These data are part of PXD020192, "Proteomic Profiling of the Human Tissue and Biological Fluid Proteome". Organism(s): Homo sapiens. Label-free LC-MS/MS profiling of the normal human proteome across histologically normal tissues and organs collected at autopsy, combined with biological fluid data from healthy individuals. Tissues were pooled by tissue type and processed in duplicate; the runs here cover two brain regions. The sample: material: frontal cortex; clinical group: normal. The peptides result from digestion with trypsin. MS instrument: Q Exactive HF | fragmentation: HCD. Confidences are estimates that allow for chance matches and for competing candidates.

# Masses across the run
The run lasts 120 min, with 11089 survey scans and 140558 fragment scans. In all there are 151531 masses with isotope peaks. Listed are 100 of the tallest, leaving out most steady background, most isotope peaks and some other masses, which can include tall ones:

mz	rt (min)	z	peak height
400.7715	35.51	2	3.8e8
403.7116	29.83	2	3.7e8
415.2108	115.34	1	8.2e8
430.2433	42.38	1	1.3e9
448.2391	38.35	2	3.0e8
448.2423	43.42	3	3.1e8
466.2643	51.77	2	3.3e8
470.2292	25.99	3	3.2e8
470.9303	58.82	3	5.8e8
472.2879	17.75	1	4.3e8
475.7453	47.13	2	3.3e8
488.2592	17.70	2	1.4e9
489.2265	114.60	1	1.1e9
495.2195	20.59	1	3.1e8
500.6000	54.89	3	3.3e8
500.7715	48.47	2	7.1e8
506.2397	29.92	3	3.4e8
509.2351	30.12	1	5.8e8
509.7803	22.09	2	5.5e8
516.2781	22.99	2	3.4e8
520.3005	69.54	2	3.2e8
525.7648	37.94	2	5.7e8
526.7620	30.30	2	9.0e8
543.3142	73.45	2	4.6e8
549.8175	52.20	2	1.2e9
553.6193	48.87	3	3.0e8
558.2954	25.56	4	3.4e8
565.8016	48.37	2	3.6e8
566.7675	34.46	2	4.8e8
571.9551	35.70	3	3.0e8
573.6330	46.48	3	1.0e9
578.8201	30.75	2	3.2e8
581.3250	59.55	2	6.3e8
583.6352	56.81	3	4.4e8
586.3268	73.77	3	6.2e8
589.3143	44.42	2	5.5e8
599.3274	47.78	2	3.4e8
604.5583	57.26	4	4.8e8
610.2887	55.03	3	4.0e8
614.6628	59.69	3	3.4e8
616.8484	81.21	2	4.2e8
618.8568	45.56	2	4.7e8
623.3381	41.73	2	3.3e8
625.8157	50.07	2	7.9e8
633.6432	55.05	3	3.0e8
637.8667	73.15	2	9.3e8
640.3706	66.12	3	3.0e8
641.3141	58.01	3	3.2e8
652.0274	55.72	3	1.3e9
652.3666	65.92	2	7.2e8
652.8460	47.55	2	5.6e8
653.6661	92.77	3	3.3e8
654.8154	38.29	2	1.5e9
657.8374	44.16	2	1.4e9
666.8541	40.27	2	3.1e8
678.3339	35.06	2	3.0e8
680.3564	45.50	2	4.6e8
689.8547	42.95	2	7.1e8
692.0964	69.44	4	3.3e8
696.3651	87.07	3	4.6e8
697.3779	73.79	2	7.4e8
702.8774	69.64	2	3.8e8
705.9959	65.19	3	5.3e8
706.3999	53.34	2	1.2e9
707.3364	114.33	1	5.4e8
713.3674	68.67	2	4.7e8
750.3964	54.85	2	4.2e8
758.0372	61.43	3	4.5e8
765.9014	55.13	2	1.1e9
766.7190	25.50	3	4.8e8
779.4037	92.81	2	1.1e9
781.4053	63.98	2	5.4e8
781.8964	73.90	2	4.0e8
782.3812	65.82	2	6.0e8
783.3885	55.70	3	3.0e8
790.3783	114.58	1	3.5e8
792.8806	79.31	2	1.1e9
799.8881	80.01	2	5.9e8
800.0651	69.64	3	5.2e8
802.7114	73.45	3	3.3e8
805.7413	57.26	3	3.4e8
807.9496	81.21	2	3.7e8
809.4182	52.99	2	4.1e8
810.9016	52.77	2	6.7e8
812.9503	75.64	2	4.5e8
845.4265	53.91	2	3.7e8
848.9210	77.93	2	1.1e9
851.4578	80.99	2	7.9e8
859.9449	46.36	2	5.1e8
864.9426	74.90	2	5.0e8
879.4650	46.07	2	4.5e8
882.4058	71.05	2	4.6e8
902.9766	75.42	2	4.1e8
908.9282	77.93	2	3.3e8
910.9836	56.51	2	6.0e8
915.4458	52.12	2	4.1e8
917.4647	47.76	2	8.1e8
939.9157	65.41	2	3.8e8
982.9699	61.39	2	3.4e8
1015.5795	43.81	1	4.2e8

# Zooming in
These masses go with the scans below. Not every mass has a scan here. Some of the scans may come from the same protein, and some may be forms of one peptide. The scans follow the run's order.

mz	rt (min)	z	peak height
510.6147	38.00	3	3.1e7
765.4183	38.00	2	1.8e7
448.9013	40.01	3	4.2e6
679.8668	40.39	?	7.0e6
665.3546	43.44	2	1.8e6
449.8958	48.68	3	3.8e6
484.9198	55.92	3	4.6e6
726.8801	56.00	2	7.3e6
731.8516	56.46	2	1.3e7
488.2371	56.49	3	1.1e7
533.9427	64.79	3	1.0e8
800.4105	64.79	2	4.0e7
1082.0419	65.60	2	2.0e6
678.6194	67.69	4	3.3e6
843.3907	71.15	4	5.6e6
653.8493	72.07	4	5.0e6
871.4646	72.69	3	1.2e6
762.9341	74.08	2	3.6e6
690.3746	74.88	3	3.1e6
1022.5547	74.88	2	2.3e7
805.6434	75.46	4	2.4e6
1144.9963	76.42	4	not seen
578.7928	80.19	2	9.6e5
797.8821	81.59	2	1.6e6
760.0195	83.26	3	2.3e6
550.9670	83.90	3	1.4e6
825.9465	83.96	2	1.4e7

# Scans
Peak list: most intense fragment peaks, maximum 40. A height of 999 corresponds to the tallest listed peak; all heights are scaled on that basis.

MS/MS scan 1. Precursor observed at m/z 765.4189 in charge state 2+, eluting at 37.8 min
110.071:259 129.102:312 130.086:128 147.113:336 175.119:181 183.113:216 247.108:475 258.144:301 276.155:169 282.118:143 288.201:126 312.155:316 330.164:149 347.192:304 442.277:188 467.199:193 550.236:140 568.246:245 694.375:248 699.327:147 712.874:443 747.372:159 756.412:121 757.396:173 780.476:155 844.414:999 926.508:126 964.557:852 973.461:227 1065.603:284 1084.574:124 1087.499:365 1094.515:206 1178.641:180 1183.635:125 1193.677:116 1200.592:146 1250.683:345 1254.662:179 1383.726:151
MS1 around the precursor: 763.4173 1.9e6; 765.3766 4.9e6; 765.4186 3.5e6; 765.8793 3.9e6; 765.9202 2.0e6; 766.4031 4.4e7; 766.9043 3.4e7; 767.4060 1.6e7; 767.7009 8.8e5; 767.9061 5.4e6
Suggested sequence: TREGVVQGVASVAEK
Probability: 90%
Ions assigned:
y1-H2O: 129.102
y1-NH3: 130.086
y1: 147.113
y2-H2O: 258.144
y2: 276.155
y3-NH3: 330.164
y3: 347.192
precursor-H2O^2: 756.412
b9: 926.508
b11: 1084.574
b12: 1183.635
b13: 1254.662
b14: 1383.726
Probable co-eluting peptide: GSHGQTPSPGALPLGR [z=2] - y1 175.119, b3 282.118, y4 442.277, b5 467.199, b6 568.246, y8 780.476, y10 964.557, y11 1065.603, y13 1250.683

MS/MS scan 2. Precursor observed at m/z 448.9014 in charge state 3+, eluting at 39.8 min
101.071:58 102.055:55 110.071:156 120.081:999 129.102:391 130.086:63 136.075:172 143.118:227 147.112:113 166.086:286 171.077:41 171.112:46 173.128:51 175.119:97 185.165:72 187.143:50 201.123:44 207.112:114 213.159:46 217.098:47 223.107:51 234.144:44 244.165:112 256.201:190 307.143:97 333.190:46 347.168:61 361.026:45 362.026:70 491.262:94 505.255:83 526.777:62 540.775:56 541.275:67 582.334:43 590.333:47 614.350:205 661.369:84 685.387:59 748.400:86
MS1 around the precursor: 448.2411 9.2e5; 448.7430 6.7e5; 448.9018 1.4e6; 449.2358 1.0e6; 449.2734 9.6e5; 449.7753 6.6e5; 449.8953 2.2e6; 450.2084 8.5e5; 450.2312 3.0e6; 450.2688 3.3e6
Suggested sequence: TKEQASHLGGAVF
Probability: 60%
Ions assigned:
immonium Q: 101.071
immonium E: 102.055
immonium H: 110.071
immonium F: 120.081
y1: 166.086
b10^2: 505.255
b11^2: 540.775
b11^2+i: 541.275

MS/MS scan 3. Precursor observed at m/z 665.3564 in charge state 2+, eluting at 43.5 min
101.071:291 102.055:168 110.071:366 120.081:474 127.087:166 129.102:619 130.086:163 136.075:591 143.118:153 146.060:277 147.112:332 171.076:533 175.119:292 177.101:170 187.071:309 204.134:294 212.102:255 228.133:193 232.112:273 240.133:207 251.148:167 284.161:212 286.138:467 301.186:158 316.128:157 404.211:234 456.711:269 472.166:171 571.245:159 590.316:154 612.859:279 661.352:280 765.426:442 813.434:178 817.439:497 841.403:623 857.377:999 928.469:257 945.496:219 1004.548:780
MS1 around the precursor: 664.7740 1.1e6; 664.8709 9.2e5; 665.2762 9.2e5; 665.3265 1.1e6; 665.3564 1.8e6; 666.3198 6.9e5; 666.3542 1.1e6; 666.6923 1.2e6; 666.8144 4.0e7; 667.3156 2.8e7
Suggested sequence: EGVVQGVASVAE(cam)K
Probability: 75%
Ions assigned:
immonium Q: 101.071
a1: 102.055
y1-H2O: 129.102
y1-NH3: 130.086
y1: 147.112
b2: 187.071
internal GVA: 228.133
b3: 286.138
y3: 404.211
y5: 590.316
y6: 661.352
y8: 817.439
y9-NH3: 928.469
y9: 945.496

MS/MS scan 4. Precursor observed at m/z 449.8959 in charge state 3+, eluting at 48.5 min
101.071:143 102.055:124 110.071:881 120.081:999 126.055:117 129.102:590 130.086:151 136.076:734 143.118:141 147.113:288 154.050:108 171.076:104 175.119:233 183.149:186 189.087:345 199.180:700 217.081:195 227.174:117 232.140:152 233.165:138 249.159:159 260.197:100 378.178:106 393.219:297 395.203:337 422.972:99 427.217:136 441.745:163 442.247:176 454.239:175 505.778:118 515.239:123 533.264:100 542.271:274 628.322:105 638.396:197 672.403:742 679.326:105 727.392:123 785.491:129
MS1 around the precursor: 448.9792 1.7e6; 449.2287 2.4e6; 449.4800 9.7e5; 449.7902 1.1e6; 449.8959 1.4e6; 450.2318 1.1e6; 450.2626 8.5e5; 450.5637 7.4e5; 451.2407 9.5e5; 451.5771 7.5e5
Suggested sequence: SELYQVLHAC(cam)K
Probability: 98%
Ions assigned:
immonium Q: 101.071
immonium E: 102.055
immonium H: 110.071
y1-H2O: 129.102
y1-NH3: 130.086
immonium Y: 136.076
y1: 147.113
a2: 189.087
b2: 217.081
y3: 378.178
y4: 515.239
y5: 628.322
y6: 727.392

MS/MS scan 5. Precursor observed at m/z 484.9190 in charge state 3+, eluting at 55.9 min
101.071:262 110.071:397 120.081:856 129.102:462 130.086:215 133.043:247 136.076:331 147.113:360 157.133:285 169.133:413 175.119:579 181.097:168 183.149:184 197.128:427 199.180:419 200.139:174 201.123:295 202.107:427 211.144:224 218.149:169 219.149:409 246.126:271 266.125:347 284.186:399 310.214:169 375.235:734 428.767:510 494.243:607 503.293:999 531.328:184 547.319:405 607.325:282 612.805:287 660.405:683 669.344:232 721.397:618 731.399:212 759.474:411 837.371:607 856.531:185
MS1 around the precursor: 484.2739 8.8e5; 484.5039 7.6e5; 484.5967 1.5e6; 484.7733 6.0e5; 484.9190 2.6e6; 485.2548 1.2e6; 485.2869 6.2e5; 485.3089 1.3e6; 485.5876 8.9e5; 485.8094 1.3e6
Suggested sequence: HQLDIDDLQSIR
Probability: 99%
Ions assigned:
immonium Q: 101.071
immonium H: 110.071
y1: 175.119
b2: 266.125
y3: 375.235
y4: 503.293
b5: 607.325
y6: 731.399
b7: 837.371

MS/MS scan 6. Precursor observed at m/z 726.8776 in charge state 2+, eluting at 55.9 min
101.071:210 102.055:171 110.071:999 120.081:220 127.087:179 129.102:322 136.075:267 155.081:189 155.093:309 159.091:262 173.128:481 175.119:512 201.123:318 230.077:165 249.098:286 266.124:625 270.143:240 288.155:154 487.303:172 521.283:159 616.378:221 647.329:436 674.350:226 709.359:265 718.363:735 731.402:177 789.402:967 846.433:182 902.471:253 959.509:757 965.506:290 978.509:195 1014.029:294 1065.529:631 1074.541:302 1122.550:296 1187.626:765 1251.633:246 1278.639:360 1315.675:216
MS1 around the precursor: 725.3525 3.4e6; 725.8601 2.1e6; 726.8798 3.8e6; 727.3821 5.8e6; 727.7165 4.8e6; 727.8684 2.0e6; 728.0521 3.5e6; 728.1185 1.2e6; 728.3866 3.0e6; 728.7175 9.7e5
The same neutral mass as scan 5, in a different charge state and at about the same time. Recurring here: scan 5's b2, y1 and y6.
Suggested sequence: HQLDIDDLQSIR
Probability: 99%
Ions assigned:
immonium Q: 101.071
immonium H: 110.071
internal SI-CO: 173.128
y1: 175.119
internal SI: 201.123
b2-NH3: 249.098
b2: 266.124
y5: 616.378
precursor-NH3^2: 718.363
y6: 731.402
y7: 846.433
y8: 959.509
y9: 1074.541
y10: 1187.626
b11: 1278.639
y11: 1315.675

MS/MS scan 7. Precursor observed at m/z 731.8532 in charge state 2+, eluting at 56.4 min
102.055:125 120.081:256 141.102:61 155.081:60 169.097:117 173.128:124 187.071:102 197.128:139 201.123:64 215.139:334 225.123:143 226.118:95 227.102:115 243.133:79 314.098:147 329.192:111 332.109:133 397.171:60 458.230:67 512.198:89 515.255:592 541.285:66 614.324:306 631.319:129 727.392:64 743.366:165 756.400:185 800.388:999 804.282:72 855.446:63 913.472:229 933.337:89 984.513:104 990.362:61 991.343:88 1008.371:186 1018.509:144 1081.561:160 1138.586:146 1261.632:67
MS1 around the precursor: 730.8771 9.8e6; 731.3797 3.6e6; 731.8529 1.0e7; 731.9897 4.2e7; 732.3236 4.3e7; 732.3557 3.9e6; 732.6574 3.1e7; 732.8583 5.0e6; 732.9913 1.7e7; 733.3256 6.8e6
Suggested sequence: DSELYQVLHAC(cam)K
Probability: 90%
Ions assigned:
immonium E: 102.055
b3-H2O: 314.098
b3: 332.109
y6: 727.392
y7: 855.446
y8: 1018.509

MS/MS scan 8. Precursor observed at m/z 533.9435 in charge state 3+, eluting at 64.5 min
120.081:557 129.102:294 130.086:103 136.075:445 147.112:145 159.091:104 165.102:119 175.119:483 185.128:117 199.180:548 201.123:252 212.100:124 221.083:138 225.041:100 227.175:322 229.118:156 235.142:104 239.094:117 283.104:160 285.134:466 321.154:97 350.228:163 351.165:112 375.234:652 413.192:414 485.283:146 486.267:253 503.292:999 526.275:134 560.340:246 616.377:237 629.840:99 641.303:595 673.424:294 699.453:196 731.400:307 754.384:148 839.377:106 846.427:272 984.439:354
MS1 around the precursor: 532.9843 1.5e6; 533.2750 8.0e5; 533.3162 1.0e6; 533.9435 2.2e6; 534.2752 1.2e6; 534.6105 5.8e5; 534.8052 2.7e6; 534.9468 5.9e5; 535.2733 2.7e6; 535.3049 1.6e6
Against scan 6, the neutral mass is about 147.07 Da heavier. Recurring here: that scan's y1, y5, y6 and y7. Shifted by that mass: that scan's b2 to 413.192 (b3 here).
Suggested sequence: FHQLDIDDLQSIR
Probability: 99%
Ions assigned:
immonium F: 120.081
y1: 175.119
internal SI: 201.123
internal LD: 229.118
b2: 285.134
b5^2: 321.154
y3: 375.234
b3: 413.192
y4-H2O: 485.283
y4-NH3: 486.267
y4: 503.292
b4: 526.275
y5: 616.377
b5: 641.303
y6: 731.400
b6: 754.384
y7: 846.427
b8: 984.439

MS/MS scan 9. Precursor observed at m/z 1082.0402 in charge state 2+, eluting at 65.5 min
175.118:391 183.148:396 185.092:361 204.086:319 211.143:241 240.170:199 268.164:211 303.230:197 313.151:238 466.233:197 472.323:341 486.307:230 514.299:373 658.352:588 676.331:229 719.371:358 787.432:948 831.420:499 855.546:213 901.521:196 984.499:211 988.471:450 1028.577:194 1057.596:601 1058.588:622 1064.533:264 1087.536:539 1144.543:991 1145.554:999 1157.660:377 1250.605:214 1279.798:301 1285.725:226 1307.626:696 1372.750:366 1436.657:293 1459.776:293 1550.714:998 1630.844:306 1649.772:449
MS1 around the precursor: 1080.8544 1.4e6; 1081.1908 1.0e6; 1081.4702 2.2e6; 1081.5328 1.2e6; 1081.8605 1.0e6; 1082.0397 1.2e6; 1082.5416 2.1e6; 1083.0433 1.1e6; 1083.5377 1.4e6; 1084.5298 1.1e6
Suggested sequence: VFGPIVNEGYVNTDSGPELR
Probability: 99%
Ions assigned:
y1: 175.118
internal GPI: 268.164
a5: 486.307
b5: 514.299
y6: 658.352
y9: 988.471
y10: 1087.536
y11: 1250.605
y12: 1307.626
y13: 1436.657
y14: 1550.714
b16: 1649.772

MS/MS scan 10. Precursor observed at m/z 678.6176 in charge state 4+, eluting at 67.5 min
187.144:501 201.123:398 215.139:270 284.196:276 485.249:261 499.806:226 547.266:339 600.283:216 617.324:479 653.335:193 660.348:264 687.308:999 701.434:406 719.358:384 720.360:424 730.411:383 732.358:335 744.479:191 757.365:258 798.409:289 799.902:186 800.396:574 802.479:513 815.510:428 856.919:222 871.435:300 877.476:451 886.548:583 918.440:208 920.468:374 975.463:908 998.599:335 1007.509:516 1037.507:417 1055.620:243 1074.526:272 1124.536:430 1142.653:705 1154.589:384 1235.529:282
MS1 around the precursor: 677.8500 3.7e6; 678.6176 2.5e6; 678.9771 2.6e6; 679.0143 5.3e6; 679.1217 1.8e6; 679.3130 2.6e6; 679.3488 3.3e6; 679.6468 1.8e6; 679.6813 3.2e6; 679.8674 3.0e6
Suggested sequence: TKEQASHLGGAVFSGAGNIAAATGLVKR
Probability: 60%
Ions assigned:
y7: 744.479
b17^2: 799.902
y8: 815.510
b18^2: 856.919
y9: 886.548
Probable co-eluting peptide: TLSGPVTGLLATAR [z=2] - b2 215.139, y7 701.434, y8 802.479, y10 998.599, y11 1055.620, y12 1142.653

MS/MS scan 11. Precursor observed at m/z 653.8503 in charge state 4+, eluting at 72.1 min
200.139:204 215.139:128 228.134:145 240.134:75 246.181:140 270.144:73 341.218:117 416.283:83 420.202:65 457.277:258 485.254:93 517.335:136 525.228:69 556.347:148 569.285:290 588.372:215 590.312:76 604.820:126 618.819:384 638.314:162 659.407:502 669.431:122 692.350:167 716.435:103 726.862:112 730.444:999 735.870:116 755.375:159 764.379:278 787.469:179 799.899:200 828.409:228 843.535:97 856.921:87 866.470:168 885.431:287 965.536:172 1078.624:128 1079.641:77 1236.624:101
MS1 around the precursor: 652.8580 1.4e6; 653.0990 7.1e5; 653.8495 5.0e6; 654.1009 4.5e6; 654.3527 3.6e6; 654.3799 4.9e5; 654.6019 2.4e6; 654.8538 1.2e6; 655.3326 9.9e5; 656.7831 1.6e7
Suggested sequence: (cam)-TKEQASHLGGAVFSGAGNIAAATGLVK
Probability: 30%
Runners-up: TKEQASH(cam)LGGAVFSGAGNIAAATGLVK (prob. 20%); TK(cam)EQASHLGGAVFSGAGNIAAATGLVK (prob. 15%)
Localization is not certain.
Ions assigned, assuming the first:
internal NI-CO: 200.139
internal NI: 228.134
y2: 246.181
b2-NH3: 270.144
y4: 416.283
b7^2: 420.202
y5: 517.335
b11^2: 569.285
y6: 588.372
b12^2: 618.819
y7: 659.407
b13^2: 692.350
b14-H2O^2: 726.862
y8: 730.444
b14^2: 735.870
b15-H2O^2: 755.375
b15^2: 764.379
b16^2: 799.899
b17^2: 828.409
y9: 843.535
b18^2: 885.431
b12: 1236.624

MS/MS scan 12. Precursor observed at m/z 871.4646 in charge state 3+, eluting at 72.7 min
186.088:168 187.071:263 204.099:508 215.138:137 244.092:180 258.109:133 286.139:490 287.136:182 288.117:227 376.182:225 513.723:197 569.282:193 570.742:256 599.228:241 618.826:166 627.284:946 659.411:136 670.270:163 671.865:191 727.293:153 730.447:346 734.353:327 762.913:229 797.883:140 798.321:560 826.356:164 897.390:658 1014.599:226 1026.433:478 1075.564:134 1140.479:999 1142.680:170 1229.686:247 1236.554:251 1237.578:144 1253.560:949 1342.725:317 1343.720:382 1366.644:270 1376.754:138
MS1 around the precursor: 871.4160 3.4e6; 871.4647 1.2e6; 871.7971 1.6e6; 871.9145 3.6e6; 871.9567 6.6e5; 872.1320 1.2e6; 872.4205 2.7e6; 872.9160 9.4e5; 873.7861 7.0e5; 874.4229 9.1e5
Suggested sequence: TKEQASH(cam)LGGAVFSGAGNIAAATGLVK
Probability: 15%
Runners-up: (cam)-TKEQASHLGGAVFSGAGNIAAATGLVK (prob. 5%); TK(cam)EQASHLGGAVFSGAGNIAAATGLVK (prob. 5%)
Localization is not certain.
Ions assigned, assuming the first:
b11^2: 569.282
b12^2: 618.826
y7: 659.411
y8: 730.447
y11: 1014.599
y14: 1229.686
y15: 1376.754

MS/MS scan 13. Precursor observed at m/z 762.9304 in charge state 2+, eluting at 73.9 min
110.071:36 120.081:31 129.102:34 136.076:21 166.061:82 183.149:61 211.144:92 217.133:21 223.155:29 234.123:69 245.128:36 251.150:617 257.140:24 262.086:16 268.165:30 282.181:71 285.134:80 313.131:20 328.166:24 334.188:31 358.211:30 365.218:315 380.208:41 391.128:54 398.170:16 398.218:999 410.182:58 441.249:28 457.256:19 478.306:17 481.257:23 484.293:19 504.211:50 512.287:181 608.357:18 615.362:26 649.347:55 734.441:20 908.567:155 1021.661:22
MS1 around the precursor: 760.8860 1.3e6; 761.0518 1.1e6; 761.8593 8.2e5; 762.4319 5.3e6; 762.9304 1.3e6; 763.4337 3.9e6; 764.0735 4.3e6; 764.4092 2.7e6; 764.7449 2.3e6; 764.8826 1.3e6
Suggested sequence: C(cam)TELLPLIKPQGR
Probability: 60%
Ions assigned:
b2: 262.086
b3: 391.128
y4: 457.256
b4: 504.211
y8: 908.567
y9: 1021.661

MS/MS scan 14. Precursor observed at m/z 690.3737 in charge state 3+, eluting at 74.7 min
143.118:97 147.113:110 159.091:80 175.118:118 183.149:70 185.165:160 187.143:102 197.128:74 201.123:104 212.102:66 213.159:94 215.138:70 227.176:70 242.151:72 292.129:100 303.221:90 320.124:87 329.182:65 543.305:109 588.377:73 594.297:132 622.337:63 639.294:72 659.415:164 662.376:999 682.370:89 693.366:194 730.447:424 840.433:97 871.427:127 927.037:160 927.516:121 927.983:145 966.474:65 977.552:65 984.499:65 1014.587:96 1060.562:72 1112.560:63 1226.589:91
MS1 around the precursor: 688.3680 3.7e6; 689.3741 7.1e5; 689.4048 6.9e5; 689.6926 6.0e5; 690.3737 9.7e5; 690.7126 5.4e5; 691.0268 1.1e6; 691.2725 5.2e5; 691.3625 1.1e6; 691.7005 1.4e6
Suggested sequence: ASHLGGAVFSGAGNIAAATGLVK
Probability: 99%
Ions assigned:
y1: 147.113
internal FSG: 292.129
y6: 588.377
b7: 594.297
y7: 659.415
b8: 693.366
y8: 730.447
b9: 840.433
b11-H2O: 966.474
b11: 984.499
y11: 1014.587
b13: 1112.560
b14: 1226.589

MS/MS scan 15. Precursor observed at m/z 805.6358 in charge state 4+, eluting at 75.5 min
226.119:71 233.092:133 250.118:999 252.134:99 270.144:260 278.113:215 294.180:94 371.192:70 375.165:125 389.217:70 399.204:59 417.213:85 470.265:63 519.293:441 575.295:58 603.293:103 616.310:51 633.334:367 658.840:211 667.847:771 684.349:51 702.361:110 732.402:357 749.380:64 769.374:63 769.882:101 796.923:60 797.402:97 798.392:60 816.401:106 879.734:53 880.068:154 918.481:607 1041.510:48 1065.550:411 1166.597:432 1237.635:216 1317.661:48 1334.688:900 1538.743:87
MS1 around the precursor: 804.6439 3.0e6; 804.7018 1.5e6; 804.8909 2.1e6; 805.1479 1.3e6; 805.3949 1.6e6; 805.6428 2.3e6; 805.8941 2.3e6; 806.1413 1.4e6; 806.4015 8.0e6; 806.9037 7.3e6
Suggested sequence: none found

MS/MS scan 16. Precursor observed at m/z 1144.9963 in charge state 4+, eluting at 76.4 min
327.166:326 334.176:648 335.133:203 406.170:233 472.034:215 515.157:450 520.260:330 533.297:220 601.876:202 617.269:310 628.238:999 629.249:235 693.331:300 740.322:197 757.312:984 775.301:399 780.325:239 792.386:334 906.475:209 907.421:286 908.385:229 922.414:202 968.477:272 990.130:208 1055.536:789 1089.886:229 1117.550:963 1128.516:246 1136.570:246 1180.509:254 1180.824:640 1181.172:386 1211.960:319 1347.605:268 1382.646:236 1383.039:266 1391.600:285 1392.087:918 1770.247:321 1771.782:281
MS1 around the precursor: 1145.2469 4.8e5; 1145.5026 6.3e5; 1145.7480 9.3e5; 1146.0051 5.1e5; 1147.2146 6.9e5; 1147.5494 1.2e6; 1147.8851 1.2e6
Suggested sequence: GYIWNYGAIPQTWEDPGHNDKHTGC(cam)C(cam)GDN(deam)DPIDVC(cam)EIGSK
Probability: 60%
Runners-up: GYIWNYGAIPQTWEDPGHN(deam)DKHTGC(cam)C(cam)GDNDPIDVC(cam)EIGSK (prob. 15%); GYIWNYGAIPQTWEDPGHNDKHTGC(cam)C(cam)GDNDPIDVC(cam)EIGSK picked at isotope +1 (prob. 5%)
Ions assigned, assuming the first:
internal PQT: 327.166
b3: 334.176
b4: 520.260
y5: 533.297
b5-NH3: 617.269
y6: 693.331
b6-NH3: 780.325
y7: 792.386
y8: 907.421
b8-NH3: 908.385
y10: 1117.550
y31^3: 1180.509
y12: 1347.605
y25^2: 1392.087
y31^2: 1770.247

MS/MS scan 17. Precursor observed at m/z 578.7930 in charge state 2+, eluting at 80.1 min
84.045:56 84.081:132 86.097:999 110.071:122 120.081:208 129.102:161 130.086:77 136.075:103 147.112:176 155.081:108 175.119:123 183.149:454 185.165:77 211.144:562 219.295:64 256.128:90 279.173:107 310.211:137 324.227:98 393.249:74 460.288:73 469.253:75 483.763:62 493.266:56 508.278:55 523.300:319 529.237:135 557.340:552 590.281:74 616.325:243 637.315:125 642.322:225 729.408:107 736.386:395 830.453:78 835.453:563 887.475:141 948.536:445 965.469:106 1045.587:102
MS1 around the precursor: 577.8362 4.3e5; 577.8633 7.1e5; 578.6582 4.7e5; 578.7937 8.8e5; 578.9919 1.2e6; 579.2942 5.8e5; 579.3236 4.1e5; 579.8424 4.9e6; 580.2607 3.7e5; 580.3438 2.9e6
Suggested sequence: GDPGTIFFFR
Probability: 95%
Ions assigned:
immonium L/I: 86.097
immonium F: 120.081
y1: 175.119
internal PGT: 256.128
y3: 469.253
y8-H2O^2: 483.763
y4: 616.325
y5: 729.408
y6: 830.453
y7: 887.475

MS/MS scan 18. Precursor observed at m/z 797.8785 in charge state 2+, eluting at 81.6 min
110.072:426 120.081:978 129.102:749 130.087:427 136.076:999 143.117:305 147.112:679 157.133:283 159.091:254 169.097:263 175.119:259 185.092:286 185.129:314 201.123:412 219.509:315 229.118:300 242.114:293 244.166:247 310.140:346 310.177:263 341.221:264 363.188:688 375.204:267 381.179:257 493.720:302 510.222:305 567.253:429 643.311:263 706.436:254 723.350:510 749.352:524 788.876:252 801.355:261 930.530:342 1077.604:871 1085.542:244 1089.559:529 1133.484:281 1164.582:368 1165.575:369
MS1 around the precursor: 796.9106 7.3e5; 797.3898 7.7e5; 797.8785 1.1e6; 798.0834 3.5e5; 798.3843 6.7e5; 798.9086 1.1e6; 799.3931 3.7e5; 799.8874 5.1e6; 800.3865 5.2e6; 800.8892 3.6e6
Suggested sequence: PPDAEGPHGQFVSEK
Probability: 99%
Ions assigned:
immonium H: 110.072
immonium F: 120.081
y1-H2O: 129.102
y1-NH3: 130.087
y1: 147.112
b3: 310.140
y3: 363.188
internal QFV: 375.204
b4: 381.179
b10^2: 493.720
b5: 510.222
b11^2: 567.253
y12^2: 643.311
y14^2: 749.352
precursor-H2O^2: 788.876
b8: 801.355
y10: 1085.542
b11: 1133.484

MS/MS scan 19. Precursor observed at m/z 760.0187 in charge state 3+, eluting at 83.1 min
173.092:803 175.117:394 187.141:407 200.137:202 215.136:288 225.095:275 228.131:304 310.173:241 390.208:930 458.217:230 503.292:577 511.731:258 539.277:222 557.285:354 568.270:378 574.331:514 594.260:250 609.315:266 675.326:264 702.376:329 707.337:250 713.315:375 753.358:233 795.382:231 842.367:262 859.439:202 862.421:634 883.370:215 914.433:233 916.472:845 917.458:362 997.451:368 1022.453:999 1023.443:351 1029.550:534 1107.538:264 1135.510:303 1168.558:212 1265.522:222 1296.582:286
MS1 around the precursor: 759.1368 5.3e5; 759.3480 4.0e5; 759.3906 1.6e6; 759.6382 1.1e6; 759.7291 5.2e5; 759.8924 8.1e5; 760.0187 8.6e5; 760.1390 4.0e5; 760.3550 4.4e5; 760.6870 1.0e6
Suggested sequence: TLDQVLEDVDQC(cam)C(cam)QALSQR
Probability: 99%
Ions assigned:
y1: 175.117
a2: 187.141
internal QV-CO: 200.137
b2: 215.136
internal QV: 228.131
y3: 390.208
b4: 458.217
y4: 503.292
y8^2: 511.731
b5-H2O: 539.277
b5: 557.285
y5: 574.331
y6: 702.376
y7: 862.421
b8: 914.433
y8: 1022.453
y17-H2O^2: 1023.443
y10: 1265.522

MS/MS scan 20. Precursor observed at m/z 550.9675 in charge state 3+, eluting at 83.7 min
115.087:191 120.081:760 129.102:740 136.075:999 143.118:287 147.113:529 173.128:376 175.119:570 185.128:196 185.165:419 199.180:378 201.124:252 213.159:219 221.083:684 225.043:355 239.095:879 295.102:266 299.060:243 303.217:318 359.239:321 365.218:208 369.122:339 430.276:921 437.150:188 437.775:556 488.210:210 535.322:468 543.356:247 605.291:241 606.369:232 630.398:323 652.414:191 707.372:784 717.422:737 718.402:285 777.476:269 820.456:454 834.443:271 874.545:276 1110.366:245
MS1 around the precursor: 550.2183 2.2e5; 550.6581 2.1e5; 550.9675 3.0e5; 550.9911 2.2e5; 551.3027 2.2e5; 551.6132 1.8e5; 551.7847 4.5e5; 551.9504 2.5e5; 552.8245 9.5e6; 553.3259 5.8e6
Suggested sequence: YGGLDVLVNNAGIAFK
Probability: 90%
Ions assigned:
immonium F: 120.081
y1-H2O: 129.102
immonium Y: 136.075
y1: 147.113
y3: 365.218
b5-H2O: 488.210
y5: 535.322
b6: 605.291
y8: 834.443

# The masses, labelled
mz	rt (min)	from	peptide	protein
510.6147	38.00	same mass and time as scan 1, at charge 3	TREGVVQGVASVAEK	SNCB
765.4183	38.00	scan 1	TREGVVQGVASVAEK	SNCB
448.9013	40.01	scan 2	TKEQASHLGGAVF (uncertain)	SNCB, if the peptide is right
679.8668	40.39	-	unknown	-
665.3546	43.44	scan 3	EGVVQGVASVAE(cam)K (uncertain)	SNCB, if the peptide is right
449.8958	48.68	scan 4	SELYQVLHAC(cam)K	DPYSL5
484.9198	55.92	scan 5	HQLDIDDLQSIR	CBR1 (or a close relative)
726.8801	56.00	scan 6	HQLDIDDLQSIR	CBR1 (or a close relative)
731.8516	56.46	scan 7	DSELYQVLHAC(cam)K	DPYSL5
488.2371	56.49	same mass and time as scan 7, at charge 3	DSELYQVLHAC(cam)K	DPYSL5
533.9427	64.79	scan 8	FHQLDIDDLQSIR	CBR1 (or a close relative)
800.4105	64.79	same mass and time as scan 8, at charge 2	FHQLDIDDLQSIR	CBR1 (or a close relative)
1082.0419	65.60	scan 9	VFGPIVNEGYVNTDSGPELR	SYNGR3
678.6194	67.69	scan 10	TKEQASHLGGAVFSGAGNIAAATGLVKR (uncertain)	SNCB, if the peptide is right
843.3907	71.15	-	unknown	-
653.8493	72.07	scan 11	(cam)-TKEQASHLGGAVFSGAGNIAAATGLVK (only a guess)	SNCB, if the peptide is right
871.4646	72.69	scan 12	TKEQASH(cam)LGGAVFSGAGNIAAATGLVK (only a guess)	SNCB, if the peptide is right
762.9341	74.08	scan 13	C(cam)TELLPLIKPQGR (uncertain)	CBR1, if the peptide is right
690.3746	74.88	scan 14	ASHLGGAVFSGAGNIAAATGLVK	SNCB
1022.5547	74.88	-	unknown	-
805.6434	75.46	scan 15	unknown	-
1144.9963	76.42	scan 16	GYIWNYGAIPQTWEDPGHNDKHTGC(cam)C(cam)GDN(deam)DPIDVC(cam)EIGSK (uncertain)	PPA1, if the peptide is right
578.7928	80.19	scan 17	GDPGTIFFFR	RMND1
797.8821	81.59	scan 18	PPDAEGPHGQFVSEK	CBR1
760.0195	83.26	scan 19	TLDQVLEDVDQC(cam)C(cam)QALSQR	MTX2
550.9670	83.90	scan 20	YGGLDVLVNNAGIAFK	CBR1
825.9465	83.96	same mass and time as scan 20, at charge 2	YGGLDVLVNNAGIAFK	CBR1

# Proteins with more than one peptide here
- Scans 1 and 14: 2 peptides of Beta-synuclein (SNCB, Q16143). These scans cover residues 44-58 and 63-85 of its 134 residues. Scans 2, 3, 10, 11 and 12 may belong here too.
- Scans 4 and 7: 2 peptides of Dihydropyrimidinase-related protein 5 (DPYSL5, Q9BPU6). These scans cover residues 171-182 of its 564 residues.
- Scans 5, 6, 8, 18 and 20: 4 peptides of Carbonyl reductase [NADPH] 1 (CBR1, P16152). These scans cover residues 59-71, 81-96 and 258-272 of its 277 residues. 2 of the peptides could also come from a close relative. Scan 13 may belong here too.